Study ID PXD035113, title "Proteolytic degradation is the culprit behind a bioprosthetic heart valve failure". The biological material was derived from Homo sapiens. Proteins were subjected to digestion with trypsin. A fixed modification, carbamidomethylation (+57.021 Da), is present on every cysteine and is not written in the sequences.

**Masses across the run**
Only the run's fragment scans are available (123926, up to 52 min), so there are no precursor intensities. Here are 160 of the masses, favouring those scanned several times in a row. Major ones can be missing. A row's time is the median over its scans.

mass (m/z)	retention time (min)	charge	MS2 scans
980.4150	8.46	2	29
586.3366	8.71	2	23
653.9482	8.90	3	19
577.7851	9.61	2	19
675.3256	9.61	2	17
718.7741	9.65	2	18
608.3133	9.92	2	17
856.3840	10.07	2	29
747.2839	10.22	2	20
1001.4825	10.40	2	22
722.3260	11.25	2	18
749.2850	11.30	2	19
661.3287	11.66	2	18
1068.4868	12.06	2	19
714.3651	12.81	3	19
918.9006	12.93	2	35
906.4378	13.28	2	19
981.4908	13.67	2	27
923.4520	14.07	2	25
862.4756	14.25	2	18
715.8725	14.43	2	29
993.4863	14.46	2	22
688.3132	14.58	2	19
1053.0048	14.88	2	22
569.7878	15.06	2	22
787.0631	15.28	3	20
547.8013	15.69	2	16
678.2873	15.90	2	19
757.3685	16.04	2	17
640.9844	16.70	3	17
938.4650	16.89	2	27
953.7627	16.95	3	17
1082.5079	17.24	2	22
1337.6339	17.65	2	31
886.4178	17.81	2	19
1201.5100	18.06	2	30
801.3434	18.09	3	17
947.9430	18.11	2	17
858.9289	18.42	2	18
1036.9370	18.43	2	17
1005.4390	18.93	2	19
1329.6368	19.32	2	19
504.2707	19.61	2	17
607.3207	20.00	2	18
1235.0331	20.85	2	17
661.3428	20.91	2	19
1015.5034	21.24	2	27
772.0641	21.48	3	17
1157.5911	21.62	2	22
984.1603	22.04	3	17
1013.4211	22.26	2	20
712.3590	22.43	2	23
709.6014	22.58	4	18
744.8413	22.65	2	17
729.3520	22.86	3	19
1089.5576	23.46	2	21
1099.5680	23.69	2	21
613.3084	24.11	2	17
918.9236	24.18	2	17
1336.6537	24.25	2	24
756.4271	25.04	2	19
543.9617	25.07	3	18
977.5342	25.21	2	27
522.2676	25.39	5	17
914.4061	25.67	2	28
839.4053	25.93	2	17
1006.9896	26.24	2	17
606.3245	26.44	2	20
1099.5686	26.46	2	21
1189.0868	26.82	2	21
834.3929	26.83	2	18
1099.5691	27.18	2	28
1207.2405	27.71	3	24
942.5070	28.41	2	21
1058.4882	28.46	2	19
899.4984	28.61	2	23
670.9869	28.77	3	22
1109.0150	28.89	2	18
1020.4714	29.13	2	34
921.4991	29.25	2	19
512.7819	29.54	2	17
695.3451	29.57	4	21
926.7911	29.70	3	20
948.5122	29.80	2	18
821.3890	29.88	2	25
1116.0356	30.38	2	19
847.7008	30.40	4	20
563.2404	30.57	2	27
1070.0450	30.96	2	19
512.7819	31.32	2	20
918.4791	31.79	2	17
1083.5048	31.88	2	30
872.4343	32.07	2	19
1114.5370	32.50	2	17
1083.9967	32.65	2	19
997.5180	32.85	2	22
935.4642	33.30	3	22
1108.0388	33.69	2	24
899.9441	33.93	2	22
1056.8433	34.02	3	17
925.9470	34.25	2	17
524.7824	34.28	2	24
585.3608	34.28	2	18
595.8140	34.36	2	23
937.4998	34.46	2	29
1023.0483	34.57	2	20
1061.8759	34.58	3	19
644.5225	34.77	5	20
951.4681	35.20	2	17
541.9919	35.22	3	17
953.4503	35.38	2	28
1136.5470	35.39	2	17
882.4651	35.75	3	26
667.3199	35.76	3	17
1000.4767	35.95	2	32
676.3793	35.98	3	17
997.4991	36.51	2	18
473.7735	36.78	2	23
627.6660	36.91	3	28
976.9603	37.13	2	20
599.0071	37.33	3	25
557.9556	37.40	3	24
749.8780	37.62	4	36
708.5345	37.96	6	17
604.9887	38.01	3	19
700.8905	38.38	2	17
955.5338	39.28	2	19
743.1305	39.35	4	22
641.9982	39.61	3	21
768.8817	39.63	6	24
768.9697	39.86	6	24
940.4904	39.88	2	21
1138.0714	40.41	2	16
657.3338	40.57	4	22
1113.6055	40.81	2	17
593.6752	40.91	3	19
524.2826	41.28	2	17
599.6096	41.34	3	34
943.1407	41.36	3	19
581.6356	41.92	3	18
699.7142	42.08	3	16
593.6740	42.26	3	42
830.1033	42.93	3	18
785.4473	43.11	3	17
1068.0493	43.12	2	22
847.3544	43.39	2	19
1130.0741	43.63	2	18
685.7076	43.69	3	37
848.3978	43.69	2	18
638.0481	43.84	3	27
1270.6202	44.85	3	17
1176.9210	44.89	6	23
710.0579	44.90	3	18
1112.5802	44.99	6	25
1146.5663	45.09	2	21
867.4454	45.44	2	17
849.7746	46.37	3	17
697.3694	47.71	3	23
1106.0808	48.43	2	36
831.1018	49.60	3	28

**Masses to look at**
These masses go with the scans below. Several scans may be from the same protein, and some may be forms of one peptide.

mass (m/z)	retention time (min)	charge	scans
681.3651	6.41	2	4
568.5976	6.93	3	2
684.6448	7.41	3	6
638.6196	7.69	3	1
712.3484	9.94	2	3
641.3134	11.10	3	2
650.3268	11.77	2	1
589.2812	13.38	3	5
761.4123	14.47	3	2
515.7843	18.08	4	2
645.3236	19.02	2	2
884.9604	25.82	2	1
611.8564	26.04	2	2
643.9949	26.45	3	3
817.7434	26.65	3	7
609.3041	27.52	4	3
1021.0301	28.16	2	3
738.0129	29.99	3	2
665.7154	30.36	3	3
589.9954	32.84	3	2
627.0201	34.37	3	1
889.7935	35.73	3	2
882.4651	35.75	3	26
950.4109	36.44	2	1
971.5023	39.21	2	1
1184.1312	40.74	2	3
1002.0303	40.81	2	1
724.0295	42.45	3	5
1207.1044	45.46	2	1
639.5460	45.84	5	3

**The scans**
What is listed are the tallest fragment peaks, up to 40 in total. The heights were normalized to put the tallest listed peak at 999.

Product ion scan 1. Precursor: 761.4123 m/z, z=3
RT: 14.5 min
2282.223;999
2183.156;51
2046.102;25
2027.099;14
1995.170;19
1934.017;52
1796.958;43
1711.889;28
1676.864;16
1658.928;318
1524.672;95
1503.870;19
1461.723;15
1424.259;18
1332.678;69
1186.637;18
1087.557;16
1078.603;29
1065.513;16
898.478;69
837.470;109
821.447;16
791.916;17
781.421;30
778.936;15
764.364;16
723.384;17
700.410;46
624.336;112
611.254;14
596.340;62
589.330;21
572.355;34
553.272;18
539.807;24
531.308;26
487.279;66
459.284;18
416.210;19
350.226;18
Labelled peaks: 459.28 [a4], 487.28 [b4], 539.81 [y9++], 553.27 [b10++], 572.36 [y5], 596.34 [a5], 624.34 [b5], 700.41 [y6], 723.38 [b13++], 781.42 [y14++], 791.92 [b14++], 821.45 [y15-NH3++], 837.47 [y7], 898.48 [y16++], 1078.60 [y9], 1087.56 [b10-H2O], 1332.68 [b12], 2046.10 [y18], 2183.16 [y19], 2282.22 [precursor]
Candidate: VHIHHPPEASVQIHQVAQVR
Confidence: firm
Protein: Latent-transforming growth factor beta-binding protein 2 (LTBP2, Q14767)

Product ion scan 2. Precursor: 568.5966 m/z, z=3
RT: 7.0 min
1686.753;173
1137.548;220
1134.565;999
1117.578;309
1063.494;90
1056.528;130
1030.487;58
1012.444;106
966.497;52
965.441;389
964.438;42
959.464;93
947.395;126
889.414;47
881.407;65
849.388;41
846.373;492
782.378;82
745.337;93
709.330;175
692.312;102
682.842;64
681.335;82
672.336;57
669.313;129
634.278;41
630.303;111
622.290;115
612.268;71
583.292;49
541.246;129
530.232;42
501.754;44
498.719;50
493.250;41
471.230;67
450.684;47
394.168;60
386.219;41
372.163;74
Labelled peaks: 493.25 [b4], 541.25 [y5], 622.29 [b5], 630.30 [b14-H2O++], 669.31 [y7], 692.31 [b6-NH3], 709.33 [b6], 889.41 [b8-H2O], 964.44 [b9]
Candidate: HQQVESPTGAGAGGDHR
Confidence: good
Protein: Fibronectin type III domain-containing protein 1 (FNDC1, Q4ZHG4)

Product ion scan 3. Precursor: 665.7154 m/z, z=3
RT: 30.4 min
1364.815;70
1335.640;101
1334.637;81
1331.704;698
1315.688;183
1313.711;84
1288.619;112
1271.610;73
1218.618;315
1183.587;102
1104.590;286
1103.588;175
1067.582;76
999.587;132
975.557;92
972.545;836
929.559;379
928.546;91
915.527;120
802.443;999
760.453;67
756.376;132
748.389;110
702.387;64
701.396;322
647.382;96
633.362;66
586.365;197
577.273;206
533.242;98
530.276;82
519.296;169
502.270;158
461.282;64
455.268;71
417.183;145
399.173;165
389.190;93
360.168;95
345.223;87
Labelled peaks: 502.27 [b4-H2O], 519.30 [y5], 633.36 [b5], 647.38 [y6], 928.55 [y9], 999.59 [y10], 1067.58 [b9], 1218.62 [b11-NH3], 1331.70 [b12-NH3]
Candidate: VKEYILSYAPALKPFGAK
Confidence: good
Protein: Fibronectin type III domain-containing protein 1 (FNDC1, Q4ZHG4)
Further peaks fit a co-eluting peptide: LNMGITDLQGLR/2 at m/z 665.86, with 345.22 [y3], 586.37 [y5], 701.40 [y6], 802.44 [y7], 915.53 [y8], 972.55 [y9], 1103.59 [y10]

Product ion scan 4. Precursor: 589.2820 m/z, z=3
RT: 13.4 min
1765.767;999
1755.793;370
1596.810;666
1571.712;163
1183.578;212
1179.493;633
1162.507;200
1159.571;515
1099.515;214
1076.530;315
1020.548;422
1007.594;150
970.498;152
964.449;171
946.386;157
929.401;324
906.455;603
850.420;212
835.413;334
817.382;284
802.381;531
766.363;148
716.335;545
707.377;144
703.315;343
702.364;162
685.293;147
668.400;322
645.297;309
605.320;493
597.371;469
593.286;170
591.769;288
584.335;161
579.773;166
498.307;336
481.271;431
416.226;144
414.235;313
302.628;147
Labelled peaks: 302.63 [b5++], 416.23 [y4], 645.30 [y6], 703.32 [b6], 716.34 [y7], 802.38 [b7], 817.38 [y8], 964.45 [y9]
Candidate: HEHAEVVFTANDSGPR
Confidence: good
Protein: Transthyretin (TTR, P02766)

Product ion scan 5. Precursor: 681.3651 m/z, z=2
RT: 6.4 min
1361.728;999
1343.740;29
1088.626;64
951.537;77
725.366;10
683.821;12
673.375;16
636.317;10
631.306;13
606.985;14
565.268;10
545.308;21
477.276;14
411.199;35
Labelled peaks: 411.20 [b4], 565.27 [b6], 636.32 [b7], 951.54 [y10], 1361.73 [precursor]
Candidate: SSVHPGAKPASPAR
Confidence: tentative
Protein: Fibronectin type III domain-containing protein 1 (FNDC1, Q4ZHG4), if the peptide is right

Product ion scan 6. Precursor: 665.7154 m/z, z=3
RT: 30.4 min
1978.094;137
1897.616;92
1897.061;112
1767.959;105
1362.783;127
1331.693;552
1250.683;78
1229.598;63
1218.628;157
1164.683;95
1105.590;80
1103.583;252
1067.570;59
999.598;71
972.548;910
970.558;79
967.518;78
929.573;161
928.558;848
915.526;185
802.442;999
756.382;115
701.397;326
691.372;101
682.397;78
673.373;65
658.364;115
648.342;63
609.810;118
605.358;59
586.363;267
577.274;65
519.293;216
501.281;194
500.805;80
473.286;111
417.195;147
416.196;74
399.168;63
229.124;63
The same precursor as scan 3 and at about the same time. Shared peaks include that scan's b9, y5, y9 and y10.
Labelled peaks: 519.29 [y5], 673.37 [y13-NH3++], 928.56 [y9], 999.60 [y10], 1067.57 [b9], 1218.63 [b11-NH3], 1362.78 [y13], 1767.96 [y16]
Candidate: VKEYILSYAPALKPFGAK
Confidence: good
Protein: Fibronectin type III domain-containing protein 1 (FNDC1, Q4ZHG4)
Further peaks fit a co-eluting peptide: LNMGITDLQGLR/2 at m/z 665.86, with 416.20 [b4], 586.36 [y5], 701.40 [y6], 802.44 [y7], 915.53 [y8], 972.55 [y9], 1103.58 [y10]

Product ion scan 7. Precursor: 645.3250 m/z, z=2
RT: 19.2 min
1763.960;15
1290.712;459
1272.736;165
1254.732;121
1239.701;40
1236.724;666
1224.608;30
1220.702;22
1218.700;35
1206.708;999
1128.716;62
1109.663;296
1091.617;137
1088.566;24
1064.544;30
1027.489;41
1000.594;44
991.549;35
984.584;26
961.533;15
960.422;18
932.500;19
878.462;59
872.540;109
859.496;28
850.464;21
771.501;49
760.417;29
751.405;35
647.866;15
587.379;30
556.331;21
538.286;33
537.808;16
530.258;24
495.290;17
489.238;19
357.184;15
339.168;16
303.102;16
Labelled peaks: 303.10 [b2], 760.42 [y6], 859.50 [y7]
Candidate: [Acetyl]-MEQVNELKEK
Confidence: good
Protein: Stress-induced-phosphoprotein 1 (STIP1, P31948)

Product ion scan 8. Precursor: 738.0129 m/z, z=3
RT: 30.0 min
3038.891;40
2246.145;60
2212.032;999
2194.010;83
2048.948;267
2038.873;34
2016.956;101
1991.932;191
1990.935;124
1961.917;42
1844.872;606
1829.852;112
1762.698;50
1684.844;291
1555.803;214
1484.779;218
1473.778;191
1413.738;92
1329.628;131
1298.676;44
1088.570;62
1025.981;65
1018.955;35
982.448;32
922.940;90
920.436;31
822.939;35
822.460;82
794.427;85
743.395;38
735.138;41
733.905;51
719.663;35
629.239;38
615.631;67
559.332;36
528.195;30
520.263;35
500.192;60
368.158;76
Labelled peaks: 368.16 [b3], 528.20 [b4], 559.33 [y4], 615.63 [y15+++], 922.94 [y15++], 1298.68 [y10], 1413.74 [y11], 1484.78 [y12], 1555.80 [y13], 1684.84 [y14], 1844.87 [y15], 1991.93 [y16], 2048.95 [y17], 2212.03 [precursor]
Candidate: YGFCEAADQFHVLDEVRR
Confidence: firm
Protein: Complement component C8 gamma chain (C8G, P07360)

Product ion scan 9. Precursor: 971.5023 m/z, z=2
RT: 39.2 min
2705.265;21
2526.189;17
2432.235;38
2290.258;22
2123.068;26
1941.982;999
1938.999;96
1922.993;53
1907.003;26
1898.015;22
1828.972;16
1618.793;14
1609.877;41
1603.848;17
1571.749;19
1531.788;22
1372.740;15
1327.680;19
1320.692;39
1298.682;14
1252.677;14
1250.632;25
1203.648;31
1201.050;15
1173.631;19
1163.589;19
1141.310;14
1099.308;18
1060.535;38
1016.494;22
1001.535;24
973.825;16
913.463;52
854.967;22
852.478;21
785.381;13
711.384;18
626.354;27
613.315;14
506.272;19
Labelled peaks: 506.27 [y4], 1163.59 [y9], 1250.63 [y10], 1531.79 [y13], 1941.98 [precursor]
Candidate: HVSSPLASYFLSFPYAR
Confidence: good
Protein: Phosphatidylinositol-glycan-specific phospholipase D (GPLD1, P80108)

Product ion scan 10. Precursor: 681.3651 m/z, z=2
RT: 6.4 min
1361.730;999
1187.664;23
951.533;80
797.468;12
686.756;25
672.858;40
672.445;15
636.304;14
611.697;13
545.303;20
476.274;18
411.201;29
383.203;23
Labelled peaks: 383.20 [a4], 411.20 [b4], 476.27 [y10++], 636.30 [b7], 672.86 [precursor-NH3++], 797.47 [y8], 951.53 [y10], 1187.66 [y12], 1361.73 [precursor]
Candidate: SSVHPGAKPASPAR
Confidence: good
Protein: Fibronectin type III domain-containing protein 1 (FNDC1, Q4ZHG4)

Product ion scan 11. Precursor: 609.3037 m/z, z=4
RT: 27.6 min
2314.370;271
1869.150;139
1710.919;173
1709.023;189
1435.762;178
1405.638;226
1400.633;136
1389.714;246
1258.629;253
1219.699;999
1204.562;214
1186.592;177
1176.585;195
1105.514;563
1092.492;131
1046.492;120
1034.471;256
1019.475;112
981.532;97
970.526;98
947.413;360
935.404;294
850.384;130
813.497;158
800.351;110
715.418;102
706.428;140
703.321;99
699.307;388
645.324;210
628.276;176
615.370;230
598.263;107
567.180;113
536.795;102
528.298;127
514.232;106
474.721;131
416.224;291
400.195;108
Labelled peaks: 416.22 [y4], 514.23 [y5-NH3], 628.28 [y6], 645.32 [b12++], 699.31 [y7], 800.35 [y8], 947.41 [y9], 1046.49 [y10]
Candidate: ALGISPFHEHAEVVFTAN[Ammonia-loss]DSGPR
Confidence: speculative
Protein: Transthyretin (TTR, P02766), if the peptide is right

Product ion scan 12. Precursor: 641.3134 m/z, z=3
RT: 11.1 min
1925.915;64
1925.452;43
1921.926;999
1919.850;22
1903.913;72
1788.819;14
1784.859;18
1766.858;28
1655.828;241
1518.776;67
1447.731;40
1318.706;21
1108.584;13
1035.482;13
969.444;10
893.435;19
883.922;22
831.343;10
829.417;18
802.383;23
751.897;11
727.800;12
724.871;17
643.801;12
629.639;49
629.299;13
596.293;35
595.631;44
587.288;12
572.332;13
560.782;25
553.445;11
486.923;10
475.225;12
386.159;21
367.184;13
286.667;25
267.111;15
Labelled peaks: 267.11 [b2], 286.67 [y5++], 386.16 [b3-H2O], 475.23 [b8++], 560.78 [y10++], 572.33 [y5], 595.63 [y16+++], 802.38 [b7], 883.92 [y16-H2O++], 1318.71 [y12], 1447.73 [y13], 1518.78 [y14], 1655.83 [y15], 1766.86 [y16-H2O], 1784.86 [y16], 1921.93 [precursor]
Candidate: HEHAEVVFTANDSGPRR
Confidence: firm
Protein: Transthyretin (TTR, P02766)

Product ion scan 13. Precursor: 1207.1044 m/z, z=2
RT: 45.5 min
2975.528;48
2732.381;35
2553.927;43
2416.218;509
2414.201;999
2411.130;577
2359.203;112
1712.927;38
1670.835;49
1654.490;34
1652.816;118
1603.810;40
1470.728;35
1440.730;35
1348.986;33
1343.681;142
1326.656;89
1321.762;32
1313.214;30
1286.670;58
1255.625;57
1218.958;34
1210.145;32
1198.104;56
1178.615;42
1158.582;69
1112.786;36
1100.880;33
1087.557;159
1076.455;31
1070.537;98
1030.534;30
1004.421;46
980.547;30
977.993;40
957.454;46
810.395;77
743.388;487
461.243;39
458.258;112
Labelled peaks: 458.26 [y3], 461.24 [b4], 743.39 [y6], 810.40 [b6], 957.45 [b7], 1030.53 [y9], 1070.54 [b8], 1087.56 [y10], 1158.58 [y11], 1198.10 [precursor-H2O++], 1255.63 [b10], 1286.67 [y12], 1326.66 [b11], 1343.68 [y13], 1470.73 [b13], 1603.81 [y15], 1652.82 [b15-H2O], 1670.84 [b15]
Candidate: IFEAYWFLGQAGSSIPSTWPR
Confidence: firm
Protein: 5'-3' exonuclease PLD3 (PLD3, Q8IV08)

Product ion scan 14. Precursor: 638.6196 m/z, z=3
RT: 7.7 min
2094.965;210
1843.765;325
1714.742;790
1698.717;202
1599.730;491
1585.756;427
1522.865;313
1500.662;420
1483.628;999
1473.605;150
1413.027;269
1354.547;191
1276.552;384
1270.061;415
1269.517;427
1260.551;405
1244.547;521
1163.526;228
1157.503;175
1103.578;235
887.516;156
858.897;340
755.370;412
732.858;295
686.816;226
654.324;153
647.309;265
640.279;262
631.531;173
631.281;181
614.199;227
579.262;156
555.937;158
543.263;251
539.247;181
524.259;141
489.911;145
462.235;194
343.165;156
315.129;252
Labelled peaks: 315.13 [b3], 343.17 [int. QDV], 579.26 [y11++], 654.32 [y6], 686.82 [y13++], 755.37 [y7], 1157.50 [y11], 1244.55 [y12], 1260.55 [b12], 1483.63 [y14-NH3], 1500.66 [y14], 1599.73 [y15], 1714.74 [y16]
Candidate: AQDVQQSTDADTEGHSPK
Confidence: good
Protein: Fibronectin type III domain-containing protein 1 (FNDC1, Q4ZHG4)

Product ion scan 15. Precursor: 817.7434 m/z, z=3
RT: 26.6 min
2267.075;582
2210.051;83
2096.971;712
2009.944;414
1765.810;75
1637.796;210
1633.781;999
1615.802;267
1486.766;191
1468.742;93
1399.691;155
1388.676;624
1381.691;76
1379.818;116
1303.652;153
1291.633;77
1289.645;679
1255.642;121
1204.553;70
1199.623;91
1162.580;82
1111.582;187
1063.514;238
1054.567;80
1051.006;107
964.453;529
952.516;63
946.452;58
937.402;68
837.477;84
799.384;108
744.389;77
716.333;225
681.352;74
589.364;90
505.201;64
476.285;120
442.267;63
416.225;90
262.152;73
Relative to scan 4, this peptide measures about 685.38 Da heavier. The peaks in common include that scan's y4, y7 and y9. Moved by the same mass: that scan's b6 to 1388.68 (b13 here).
Labelled peaks: 416.23 [y4], 442.27 [b5], 716.33 [y7], 744.39 [b14++], 799.38 [y8-H2O], 946.45 [y9-H2O], 964.45 [y9], 1063.51 [y10], 1162.58 [y11], 1289.65 [b12], 1291.63 [y12], 1388.68 [b13], 1765.81 [y16], 2009.94 [y18], 2096.97 [y19], 2210.05 [y20], 2267.08 [y21]
Candidate: ALGISPFHEHAEVVFTANDSGPR
Confidence: firm
Protein: Transthyretin (TTR, P02766)

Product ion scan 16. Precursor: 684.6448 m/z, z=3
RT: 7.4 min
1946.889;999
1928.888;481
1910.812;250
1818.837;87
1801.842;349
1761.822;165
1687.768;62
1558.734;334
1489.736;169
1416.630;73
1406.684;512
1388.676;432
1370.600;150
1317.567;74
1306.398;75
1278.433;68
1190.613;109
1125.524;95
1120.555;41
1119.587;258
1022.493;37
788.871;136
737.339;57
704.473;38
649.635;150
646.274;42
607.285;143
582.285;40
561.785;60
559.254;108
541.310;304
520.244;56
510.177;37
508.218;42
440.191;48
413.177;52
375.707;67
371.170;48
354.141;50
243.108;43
Labelled peaks: none made
Candidate: not identified

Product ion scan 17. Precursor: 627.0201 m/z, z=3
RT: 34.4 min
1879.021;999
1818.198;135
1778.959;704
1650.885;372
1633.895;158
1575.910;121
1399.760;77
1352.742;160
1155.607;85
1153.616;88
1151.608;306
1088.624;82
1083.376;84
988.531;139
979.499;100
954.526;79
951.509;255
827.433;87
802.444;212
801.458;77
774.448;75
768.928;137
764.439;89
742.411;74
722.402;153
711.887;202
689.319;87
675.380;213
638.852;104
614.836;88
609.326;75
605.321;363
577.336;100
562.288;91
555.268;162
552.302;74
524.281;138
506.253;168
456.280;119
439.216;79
Labelled peaks: 439.22 [y3], 506.25 [b3], 552.30 [y4], 605.32 [b4], 609.33 [y5], 722.40 [y6], 768.93 [y13++], 802.44 [b13++]
Candidate: RWYVPVKDLLGIYEK
Confidence: firm
Protein: Phosphatidylinositol-glycan-specific phospholipase D (GPLD1, P80108)

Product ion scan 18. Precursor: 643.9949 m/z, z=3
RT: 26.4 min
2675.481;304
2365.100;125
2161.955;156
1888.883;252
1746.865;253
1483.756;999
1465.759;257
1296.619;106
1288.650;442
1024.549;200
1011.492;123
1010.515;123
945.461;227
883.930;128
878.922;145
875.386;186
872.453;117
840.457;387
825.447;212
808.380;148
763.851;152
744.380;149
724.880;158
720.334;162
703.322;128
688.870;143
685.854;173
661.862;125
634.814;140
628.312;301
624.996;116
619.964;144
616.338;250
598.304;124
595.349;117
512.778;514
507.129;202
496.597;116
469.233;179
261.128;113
Labelled peaks: 512.78 [y10++], 634.81 [y12-NH3++], 840.46 [y8], 872.45 [y16++], 883.93 [b17-NH3++], 1024.55 [y10], 1465.76 [y14-H2O], 1483.76 [y14]
Candidate: VSPYPTFNPSSDVAALHK
Confidence: tentative
Protein: Annexin A1 (ANXA1, P04083), if the peptide is right

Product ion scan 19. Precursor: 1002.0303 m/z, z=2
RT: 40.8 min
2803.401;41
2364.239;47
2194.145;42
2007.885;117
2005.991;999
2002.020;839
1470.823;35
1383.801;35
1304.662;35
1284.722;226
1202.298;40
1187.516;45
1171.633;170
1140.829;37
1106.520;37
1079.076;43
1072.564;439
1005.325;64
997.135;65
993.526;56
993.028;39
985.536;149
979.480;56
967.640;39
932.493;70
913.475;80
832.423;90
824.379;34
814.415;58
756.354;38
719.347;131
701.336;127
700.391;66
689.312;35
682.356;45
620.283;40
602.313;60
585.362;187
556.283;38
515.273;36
Labelled peaks: 585.36 [y5], 620.28 [b6], 700.39 [y6], 701.34 [b7-H2O], 719.35 [b7], 814.42 [b8-H2O], 832.42 [b8], 913.48 [b9-H2O], 985.54 [y8], 993.03 [precursor-H2O++], 993.53 [precursor-NH3++], 1072.56 [y9], 1171.63 [y10], 1284.72 [y11], 1383.80 [y12], 1470.82 [y13]
Candidate: VMSSQSVLVSWVDPVLEK
Confidence: good
Protein: Fibronectin type III domain-containing protein 1 (FNDC1, Q4ZHG4)

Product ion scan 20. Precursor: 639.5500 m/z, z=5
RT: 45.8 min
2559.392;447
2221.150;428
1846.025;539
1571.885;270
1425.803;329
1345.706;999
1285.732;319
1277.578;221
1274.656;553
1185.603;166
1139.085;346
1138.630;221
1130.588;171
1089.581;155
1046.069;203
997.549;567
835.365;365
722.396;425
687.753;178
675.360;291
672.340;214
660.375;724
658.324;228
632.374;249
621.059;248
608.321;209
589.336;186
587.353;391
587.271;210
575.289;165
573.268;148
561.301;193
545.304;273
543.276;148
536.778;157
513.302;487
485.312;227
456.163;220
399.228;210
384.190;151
Labelled peaks: 485.31 [a5], 513.30 [b5], 536.78 [b11-NH3++], 632.37 [a6], 660.38 [b6], 675.36 [b13++], 722.40 [y6], 1130.59 [y20-NH3++], 1139.09 [y20++], 1185.60 [b12-NH3], 1274.66 [y10], 1345.71 [y11], 1571.89 [y13]
Candidate: KVDAVFVGTGDLFAAMLLAWTHKHPNNLK
Confidence: good
Protein: Pyridoxal kinase (PDXK, O00764)

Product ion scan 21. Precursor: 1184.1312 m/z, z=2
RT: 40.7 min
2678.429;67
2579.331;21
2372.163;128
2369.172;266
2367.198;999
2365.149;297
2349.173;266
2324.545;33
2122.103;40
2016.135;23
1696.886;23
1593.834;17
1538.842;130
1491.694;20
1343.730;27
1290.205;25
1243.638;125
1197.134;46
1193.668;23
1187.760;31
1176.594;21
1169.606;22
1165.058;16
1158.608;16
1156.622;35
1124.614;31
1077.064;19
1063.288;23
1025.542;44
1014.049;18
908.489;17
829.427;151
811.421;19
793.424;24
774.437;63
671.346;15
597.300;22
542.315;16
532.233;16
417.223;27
Labelled peaks: 417.22 [y4], 542.32 [b5], 774.44 [y7], 811.42 [b8-H2O], 829.43 [b8], 908.49 [b9-H2O], 1025.54 [b10], 1077.06 [y21++], 1124.61 [b11], 1156.62 [y11], 1243.64 [y12], 1538.84 [y15], 1593.83 [b16], 1696.89 [y17]
Candidate: TIVDLEGTPVVSPDGLPLFGQGR
Confidence: good
Protein: Fibronectin type III domain-containing protein 1 (FNDC1, Q4ZHG4)

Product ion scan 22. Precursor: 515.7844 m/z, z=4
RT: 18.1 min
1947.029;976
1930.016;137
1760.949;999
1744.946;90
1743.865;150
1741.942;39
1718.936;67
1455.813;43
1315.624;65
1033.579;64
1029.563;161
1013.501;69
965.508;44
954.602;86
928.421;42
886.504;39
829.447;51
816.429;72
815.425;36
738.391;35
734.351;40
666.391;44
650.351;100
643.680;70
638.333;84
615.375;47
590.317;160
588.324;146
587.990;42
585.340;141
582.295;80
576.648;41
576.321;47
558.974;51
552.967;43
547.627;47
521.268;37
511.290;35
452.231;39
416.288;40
Labelled peaks: 511.29 [precursor-H2O++++], 585.34 [y5], 738.39 [b12++], 965.51 [y16-NH3++], 1455.81 [y12-NH3], 1760.95 [y15], 1930.02 [y16-NH3], 1947.03 [y16]
Candidate: LWSNSHRPELVRPALER
Confidence: tentative
Protein: Aldo-keto reductase family 1 member C2 (AKR1C2, P52895), if the peptide is right

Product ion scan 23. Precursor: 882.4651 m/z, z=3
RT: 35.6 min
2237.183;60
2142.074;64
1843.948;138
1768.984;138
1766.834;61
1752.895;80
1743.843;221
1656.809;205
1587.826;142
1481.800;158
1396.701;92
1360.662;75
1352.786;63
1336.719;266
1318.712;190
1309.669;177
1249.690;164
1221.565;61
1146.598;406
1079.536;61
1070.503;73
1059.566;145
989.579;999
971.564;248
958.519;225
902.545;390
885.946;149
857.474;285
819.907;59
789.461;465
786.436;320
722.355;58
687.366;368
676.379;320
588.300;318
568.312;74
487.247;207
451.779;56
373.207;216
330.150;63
Labelled peaks: 373.21 [y3], 451.78 [b8++], 487.25 [y4], 588.30 [y5], 676.38 [b6], 687.37 [y6], 786.44 [y7], 789.46 [b7], 819.91 [y15-H2O++], 857.47 [y8], 885.95 [b16-H2O++], 902.55 [b8], 958.52 [y9], 971.56 [b9-H2O], 989.58 [b9], 1059.57 [y10], 1146.60 [y11], 1249.69 [b11], 1309.67 [y12], 1318.71 [b12-H2O], 1336.72 [b12], 1396.70 [y13], 1656.81 [y15], 1743.84 [y16]
Candidate: RYTIAALLSPYSYSTTAVVTNPKE
Confidence: firm
Protein: Transthyretin (TTR, P02766)

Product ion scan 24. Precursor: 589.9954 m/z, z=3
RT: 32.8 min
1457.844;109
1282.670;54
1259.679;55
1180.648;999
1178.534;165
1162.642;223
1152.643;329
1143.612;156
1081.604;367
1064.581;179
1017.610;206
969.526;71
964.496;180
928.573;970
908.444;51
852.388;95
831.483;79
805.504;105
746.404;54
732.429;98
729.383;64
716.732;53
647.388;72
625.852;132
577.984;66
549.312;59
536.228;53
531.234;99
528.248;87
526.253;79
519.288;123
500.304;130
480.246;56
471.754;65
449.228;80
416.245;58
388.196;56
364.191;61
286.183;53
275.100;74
Labelled peaks: 275.10 [b2-H2O], 500.30 [y10++], 519.29 [b4], 647.39 [y6], 928.57 [y9], 1162.64 [y11], 1457.84 [y14-H2O]
Candidate: EYILSYAPALKPFGAK
Confidence: good
Protein: Fibronectin type III domain-containing protein 1 (FNDC1, Q4ZHG4)

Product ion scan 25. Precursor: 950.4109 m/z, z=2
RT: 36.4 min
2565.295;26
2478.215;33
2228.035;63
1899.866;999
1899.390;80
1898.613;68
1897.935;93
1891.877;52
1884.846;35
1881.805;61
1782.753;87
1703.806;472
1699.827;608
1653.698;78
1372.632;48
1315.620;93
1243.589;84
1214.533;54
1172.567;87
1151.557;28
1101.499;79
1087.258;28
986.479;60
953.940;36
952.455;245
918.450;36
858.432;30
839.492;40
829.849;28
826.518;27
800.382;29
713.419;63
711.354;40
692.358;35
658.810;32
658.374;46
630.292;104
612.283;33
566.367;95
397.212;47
Compared with scan 8, the neutral mass is about 312.21 Da lighter. Moved by the same mass: scan 8's y10 to 986.48 (y8 here), y12 to 1172.57 (y10 here), y13 to 1243.59 (y11 here), y14 to 1372.63 (y12 here).
Labelled peaks: 711.35 [y6], 858.43 [y7], 986.48 [y8], 1172.57 [y10], 1243.59 [y11], 1372.63 [y12], 1653.70 [b14], 1782.75 [b15]
Candidate: YGFCEAADQFHVLDEV
Confidence: good
Protein: Complement component C8 gamma chain (C8G, P07360)

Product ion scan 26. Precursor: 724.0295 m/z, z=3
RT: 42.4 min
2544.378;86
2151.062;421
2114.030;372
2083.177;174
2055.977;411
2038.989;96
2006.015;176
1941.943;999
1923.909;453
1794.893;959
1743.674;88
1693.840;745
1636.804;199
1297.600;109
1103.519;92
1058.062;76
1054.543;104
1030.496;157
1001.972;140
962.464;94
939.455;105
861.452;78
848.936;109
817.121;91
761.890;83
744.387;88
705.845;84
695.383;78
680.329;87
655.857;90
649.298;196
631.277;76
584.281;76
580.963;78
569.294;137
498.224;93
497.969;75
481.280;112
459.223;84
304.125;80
Labelled peaks: none made
Candidate: no peptide assigned

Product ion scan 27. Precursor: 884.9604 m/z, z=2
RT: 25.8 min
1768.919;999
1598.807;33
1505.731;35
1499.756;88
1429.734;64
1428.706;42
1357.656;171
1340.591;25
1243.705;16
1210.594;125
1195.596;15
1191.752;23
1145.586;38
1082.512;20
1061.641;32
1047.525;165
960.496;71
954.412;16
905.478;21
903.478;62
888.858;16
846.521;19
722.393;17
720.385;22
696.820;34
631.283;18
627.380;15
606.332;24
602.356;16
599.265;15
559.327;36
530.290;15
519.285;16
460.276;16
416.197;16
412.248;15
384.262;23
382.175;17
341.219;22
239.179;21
Labelled peaks: 341.22 [b4], 382.18 [int. AFY], 384.26 [a5], 412.25 [b5], 519.29 [y4], 559.33 [b6], 722.39 [b7], 903.48 [y8], 960.50 [y9], 1047.53 [y10], 1145.59 [b12-H2O], 1210.59 [y11], 1357.66 [y12], 1428.71 [y13], 1499.76 [y14], 1598.81 [y15], 1768.92 [precursor]
Candidate: GIVAAFYSGPSLSDKEK
Confidence: firm
Protein: Phosphatidylinositol-glycan-specific phospholipase D (GPLD1, P80108)

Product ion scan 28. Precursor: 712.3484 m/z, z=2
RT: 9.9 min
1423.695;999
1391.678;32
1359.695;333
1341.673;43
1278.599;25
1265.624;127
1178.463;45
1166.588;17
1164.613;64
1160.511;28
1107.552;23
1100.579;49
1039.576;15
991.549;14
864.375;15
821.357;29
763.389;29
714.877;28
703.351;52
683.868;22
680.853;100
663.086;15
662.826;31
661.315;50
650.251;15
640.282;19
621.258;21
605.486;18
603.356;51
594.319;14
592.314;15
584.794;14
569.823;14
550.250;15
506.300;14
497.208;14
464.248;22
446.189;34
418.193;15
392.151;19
Labelled peaks: 418.19 [a5], 446.19 [b5], 506.30 [y4], 603.36 [y5], 661.32 [b7], 703.35 [precursor-H2O++], 763.39 [y6], 821.36 [b8], 1100.58 [y10-CH4SO], 1107.55 [y9], 1160.51 [b11-H2O], 1265.62 [y11], 1423.70 [precursor]
Candidate: TGTGESKCPLM[Oxidation]VK
Confidence: good
Protein: Transthyretin (TTR, P02766)

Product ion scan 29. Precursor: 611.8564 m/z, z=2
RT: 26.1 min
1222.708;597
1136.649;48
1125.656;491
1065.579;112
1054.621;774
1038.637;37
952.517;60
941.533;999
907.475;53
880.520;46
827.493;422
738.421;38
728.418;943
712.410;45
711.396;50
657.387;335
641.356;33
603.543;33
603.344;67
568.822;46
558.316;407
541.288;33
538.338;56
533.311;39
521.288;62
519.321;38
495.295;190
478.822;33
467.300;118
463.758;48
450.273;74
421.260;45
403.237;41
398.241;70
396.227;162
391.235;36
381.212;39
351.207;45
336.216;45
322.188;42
Labelled peaks: 322.19 [y2], 396.23 [b4], 398.24 [int. AINV], 421.26 [y3], 467.30 [a5], 495.30 [b5], 541.29 [y4-NH3], 558.32 [y4], 603.34 [precursor-NH3++], 657.39 [y5], 711.40 [y6-NH3], 728.42 [y6], 827.49 [y7], 941.53 [y8], 1054.62 [y9], 1125.66 [y10], 1222.71 [precursor]
Candidate: PAINVAVHVFR
Confidence: firm
Protein: Transthyretin (TTR, P02766)

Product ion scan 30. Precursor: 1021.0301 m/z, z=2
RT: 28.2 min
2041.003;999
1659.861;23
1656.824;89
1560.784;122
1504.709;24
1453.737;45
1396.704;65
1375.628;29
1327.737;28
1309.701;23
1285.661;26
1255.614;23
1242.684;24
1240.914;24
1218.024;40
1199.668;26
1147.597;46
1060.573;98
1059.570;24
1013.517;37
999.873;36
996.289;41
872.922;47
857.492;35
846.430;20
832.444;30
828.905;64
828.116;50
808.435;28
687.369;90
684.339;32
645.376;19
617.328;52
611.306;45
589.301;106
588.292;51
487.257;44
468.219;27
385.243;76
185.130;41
Against scan 23, this peptide measures about 604.33 Da lighter. The peaks in common include that scan's y4, y5, y6, y10, y13 and y15. Shifted by that mass: that scan's b7 to 185.13 (b2 here), b9 to 385.24 (b4 here).
Labelled peaks: 185.13 [b2], 385.24 [b4], 487.26 [y4], 588.29 [y5], 687.37 [y6], 828.91 [y15++], 1059.57 [y10], 1255.61 [b12], 1396.70 [y13], 1453.74 [b14], 1656.82 [y15]
Candidate: ALLSPYSYSTTAVVTNPKE
Confidence: good
Protein: Transthyretin (TTR, P02766)

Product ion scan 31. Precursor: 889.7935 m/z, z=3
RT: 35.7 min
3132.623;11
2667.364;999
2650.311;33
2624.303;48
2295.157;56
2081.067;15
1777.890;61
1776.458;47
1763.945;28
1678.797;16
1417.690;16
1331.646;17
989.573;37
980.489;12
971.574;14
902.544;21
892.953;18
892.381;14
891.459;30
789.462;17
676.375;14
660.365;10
Labelled peaks: 676.38 [b6], 789.46 [b7], 902.54 [b8], 971.57 [b9-H2O], 980.49 [y9], 989.57 [b9], 1331.65 [y12], 1678.80 [y15], 2667.36 [precursor]
Candidate: RYTIAALLSPYSYSTTAVVTNPKE + a sodium ion in place of a proton (+21.982 Da) (site open)
Confidence: tentative
Protein: Transthyretin (TTR, P02766), if the peptide is right

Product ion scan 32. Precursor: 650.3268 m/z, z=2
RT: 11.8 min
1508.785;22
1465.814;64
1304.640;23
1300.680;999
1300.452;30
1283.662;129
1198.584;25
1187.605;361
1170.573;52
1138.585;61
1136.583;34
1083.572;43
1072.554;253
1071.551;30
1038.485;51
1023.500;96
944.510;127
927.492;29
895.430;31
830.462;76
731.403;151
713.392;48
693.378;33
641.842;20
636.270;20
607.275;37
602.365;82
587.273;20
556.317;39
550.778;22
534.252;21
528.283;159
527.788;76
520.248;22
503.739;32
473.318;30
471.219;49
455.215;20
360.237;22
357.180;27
Labelled peaks: 503.74 [y9-NH3++], 520.25 [b4], 556.32 [y5], 607.28 [b5], 693.38 [y6], 895.43 [y8], 1023.50 [y9], 1136.58 [y10]
Candidate: YLQDSHGNPLR
Confidence: good
Protein: Fibronectin type III domain-containing protein 1 (FNDC1, Q4ZHG4)
Further peaks fit a co-eluting peptide: IDQNVEELKGR/2 at m/z 650.85, with 357.18 [b3], 360.24 [y3], 471.22 [b4], 473.32 [y4], 602.37 [y5], 731.40 [y6], 1187.61 [y10]

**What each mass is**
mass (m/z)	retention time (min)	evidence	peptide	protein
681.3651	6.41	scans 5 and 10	SSVHPGAKPASPAR	FNDC1
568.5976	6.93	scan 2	HQQVESPTGAGAGGDHR	FNDC1
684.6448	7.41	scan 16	not assigned	-
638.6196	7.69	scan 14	AQDVQQSTDADTEGHSPK	FNDC1
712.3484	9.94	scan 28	TGTGESKCPLM[Oxidation]VK	TTR
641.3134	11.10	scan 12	HEHAEVVFTANDSGPRR	TTR
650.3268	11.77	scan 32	YLQDSHGNPLR	FNDC1
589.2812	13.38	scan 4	HEHAEVVFTANDSGPR	TTR
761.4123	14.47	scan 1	VHIHHPPEASVQIHQVAQVR	LTBP2
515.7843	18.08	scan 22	LWSNSHRPELVRPALER (uncertain)	AKR1C2, if the peptide is right
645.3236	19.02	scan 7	[Acetyl]-MEQVNELKEK	STIP1
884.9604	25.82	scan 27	GIVAAFYSGPSLSDKEK	GPLD1
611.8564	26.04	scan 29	PAINVAVHVFR	TTR
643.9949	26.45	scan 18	VSPYPTFNPSSDVAALHK (uncertain)	ANXA1, if the peptide is right
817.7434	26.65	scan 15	ALGISPFHEHAEVVFTANDSGPR	TTR
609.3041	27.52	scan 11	ALGISPFHEHAEVVFTAN[Ammonia-loss]DSGPR (only a guess)	TTR, if the peptide is right
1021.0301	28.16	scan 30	ALLSPYSYSTTAVVTNPKE	TTR
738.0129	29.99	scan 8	YGFCEAADQFHVLDEVRR	C8G
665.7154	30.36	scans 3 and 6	VKEYILSYAPALKPFGAK	FNDC1
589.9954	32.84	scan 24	EYILSYAPALKPFGAK	FNDC1
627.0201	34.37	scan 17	RWYVPVKDLLGIYEK	GPLD1
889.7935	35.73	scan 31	RYTIAALLSPYSYSTTAVVTNPKE and a sodium ion in place of a proton (+21.982 Da), position not fixed by the fragments (only a guess)	TTR, if the peptide is right
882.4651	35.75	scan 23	RYTIAALLSPYSYSTTAVVTNPKE	TTR
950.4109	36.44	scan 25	YGFCEAADQFHVLDEV	C8G
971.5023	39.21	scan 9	HVSSPLASYFLSFPYAR	GPLD1
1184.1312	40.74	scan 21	TIVDLEGTPVVSPDGLPLFGQGR	FNDC1
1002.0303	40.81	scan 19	VMSSQSVLVSWVDPVLEK	FNDC1
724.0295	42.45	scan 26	not assigned	-
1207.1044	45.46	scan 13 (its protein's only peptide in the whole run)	IFEAYWFLGQAGSSIPSTWPR	PLD3 (rests on one peptide)
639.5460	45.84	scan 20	KVDAVFVGTGDLFAAMLLAWTHKHPNNLK	PDXK

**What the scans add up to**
- Scans 2, 3, 6, 10, 14, 19, 21, 24 and 32: 8 peptides of Fibronectin type III domain-containing protein 1 (FNDC1, Q4ZHG4). These scans cover residues 270-287, 392-409, 685-698, 949-966, 1110-1126, 1372-1382 and 1391-1413 of its 1894 residues. Scan 5 may belong here too.
- Scans 4, 12, 15, 23, 28, 29 and 30: 7 peptides of Transthyretin (TTR, P02766). These scans cover residues 23-35, 44-54 and 101-147 of its 147 residues. Scans 11 and 31 may belong here too.
- Scans 8 and 25: 2 peptides of Complement component C8 gamma chain (C8G, P07360). These scans cover residues 185-202 of its 202 residues.
- Scans 9, 17 and 27: 3 peptides of Phosphatidylinositol-glycan-specific phospholipase D (GPLD1, P80108). These scans cover residues 181-195, 364-380 and 545-561 of its 840 residues.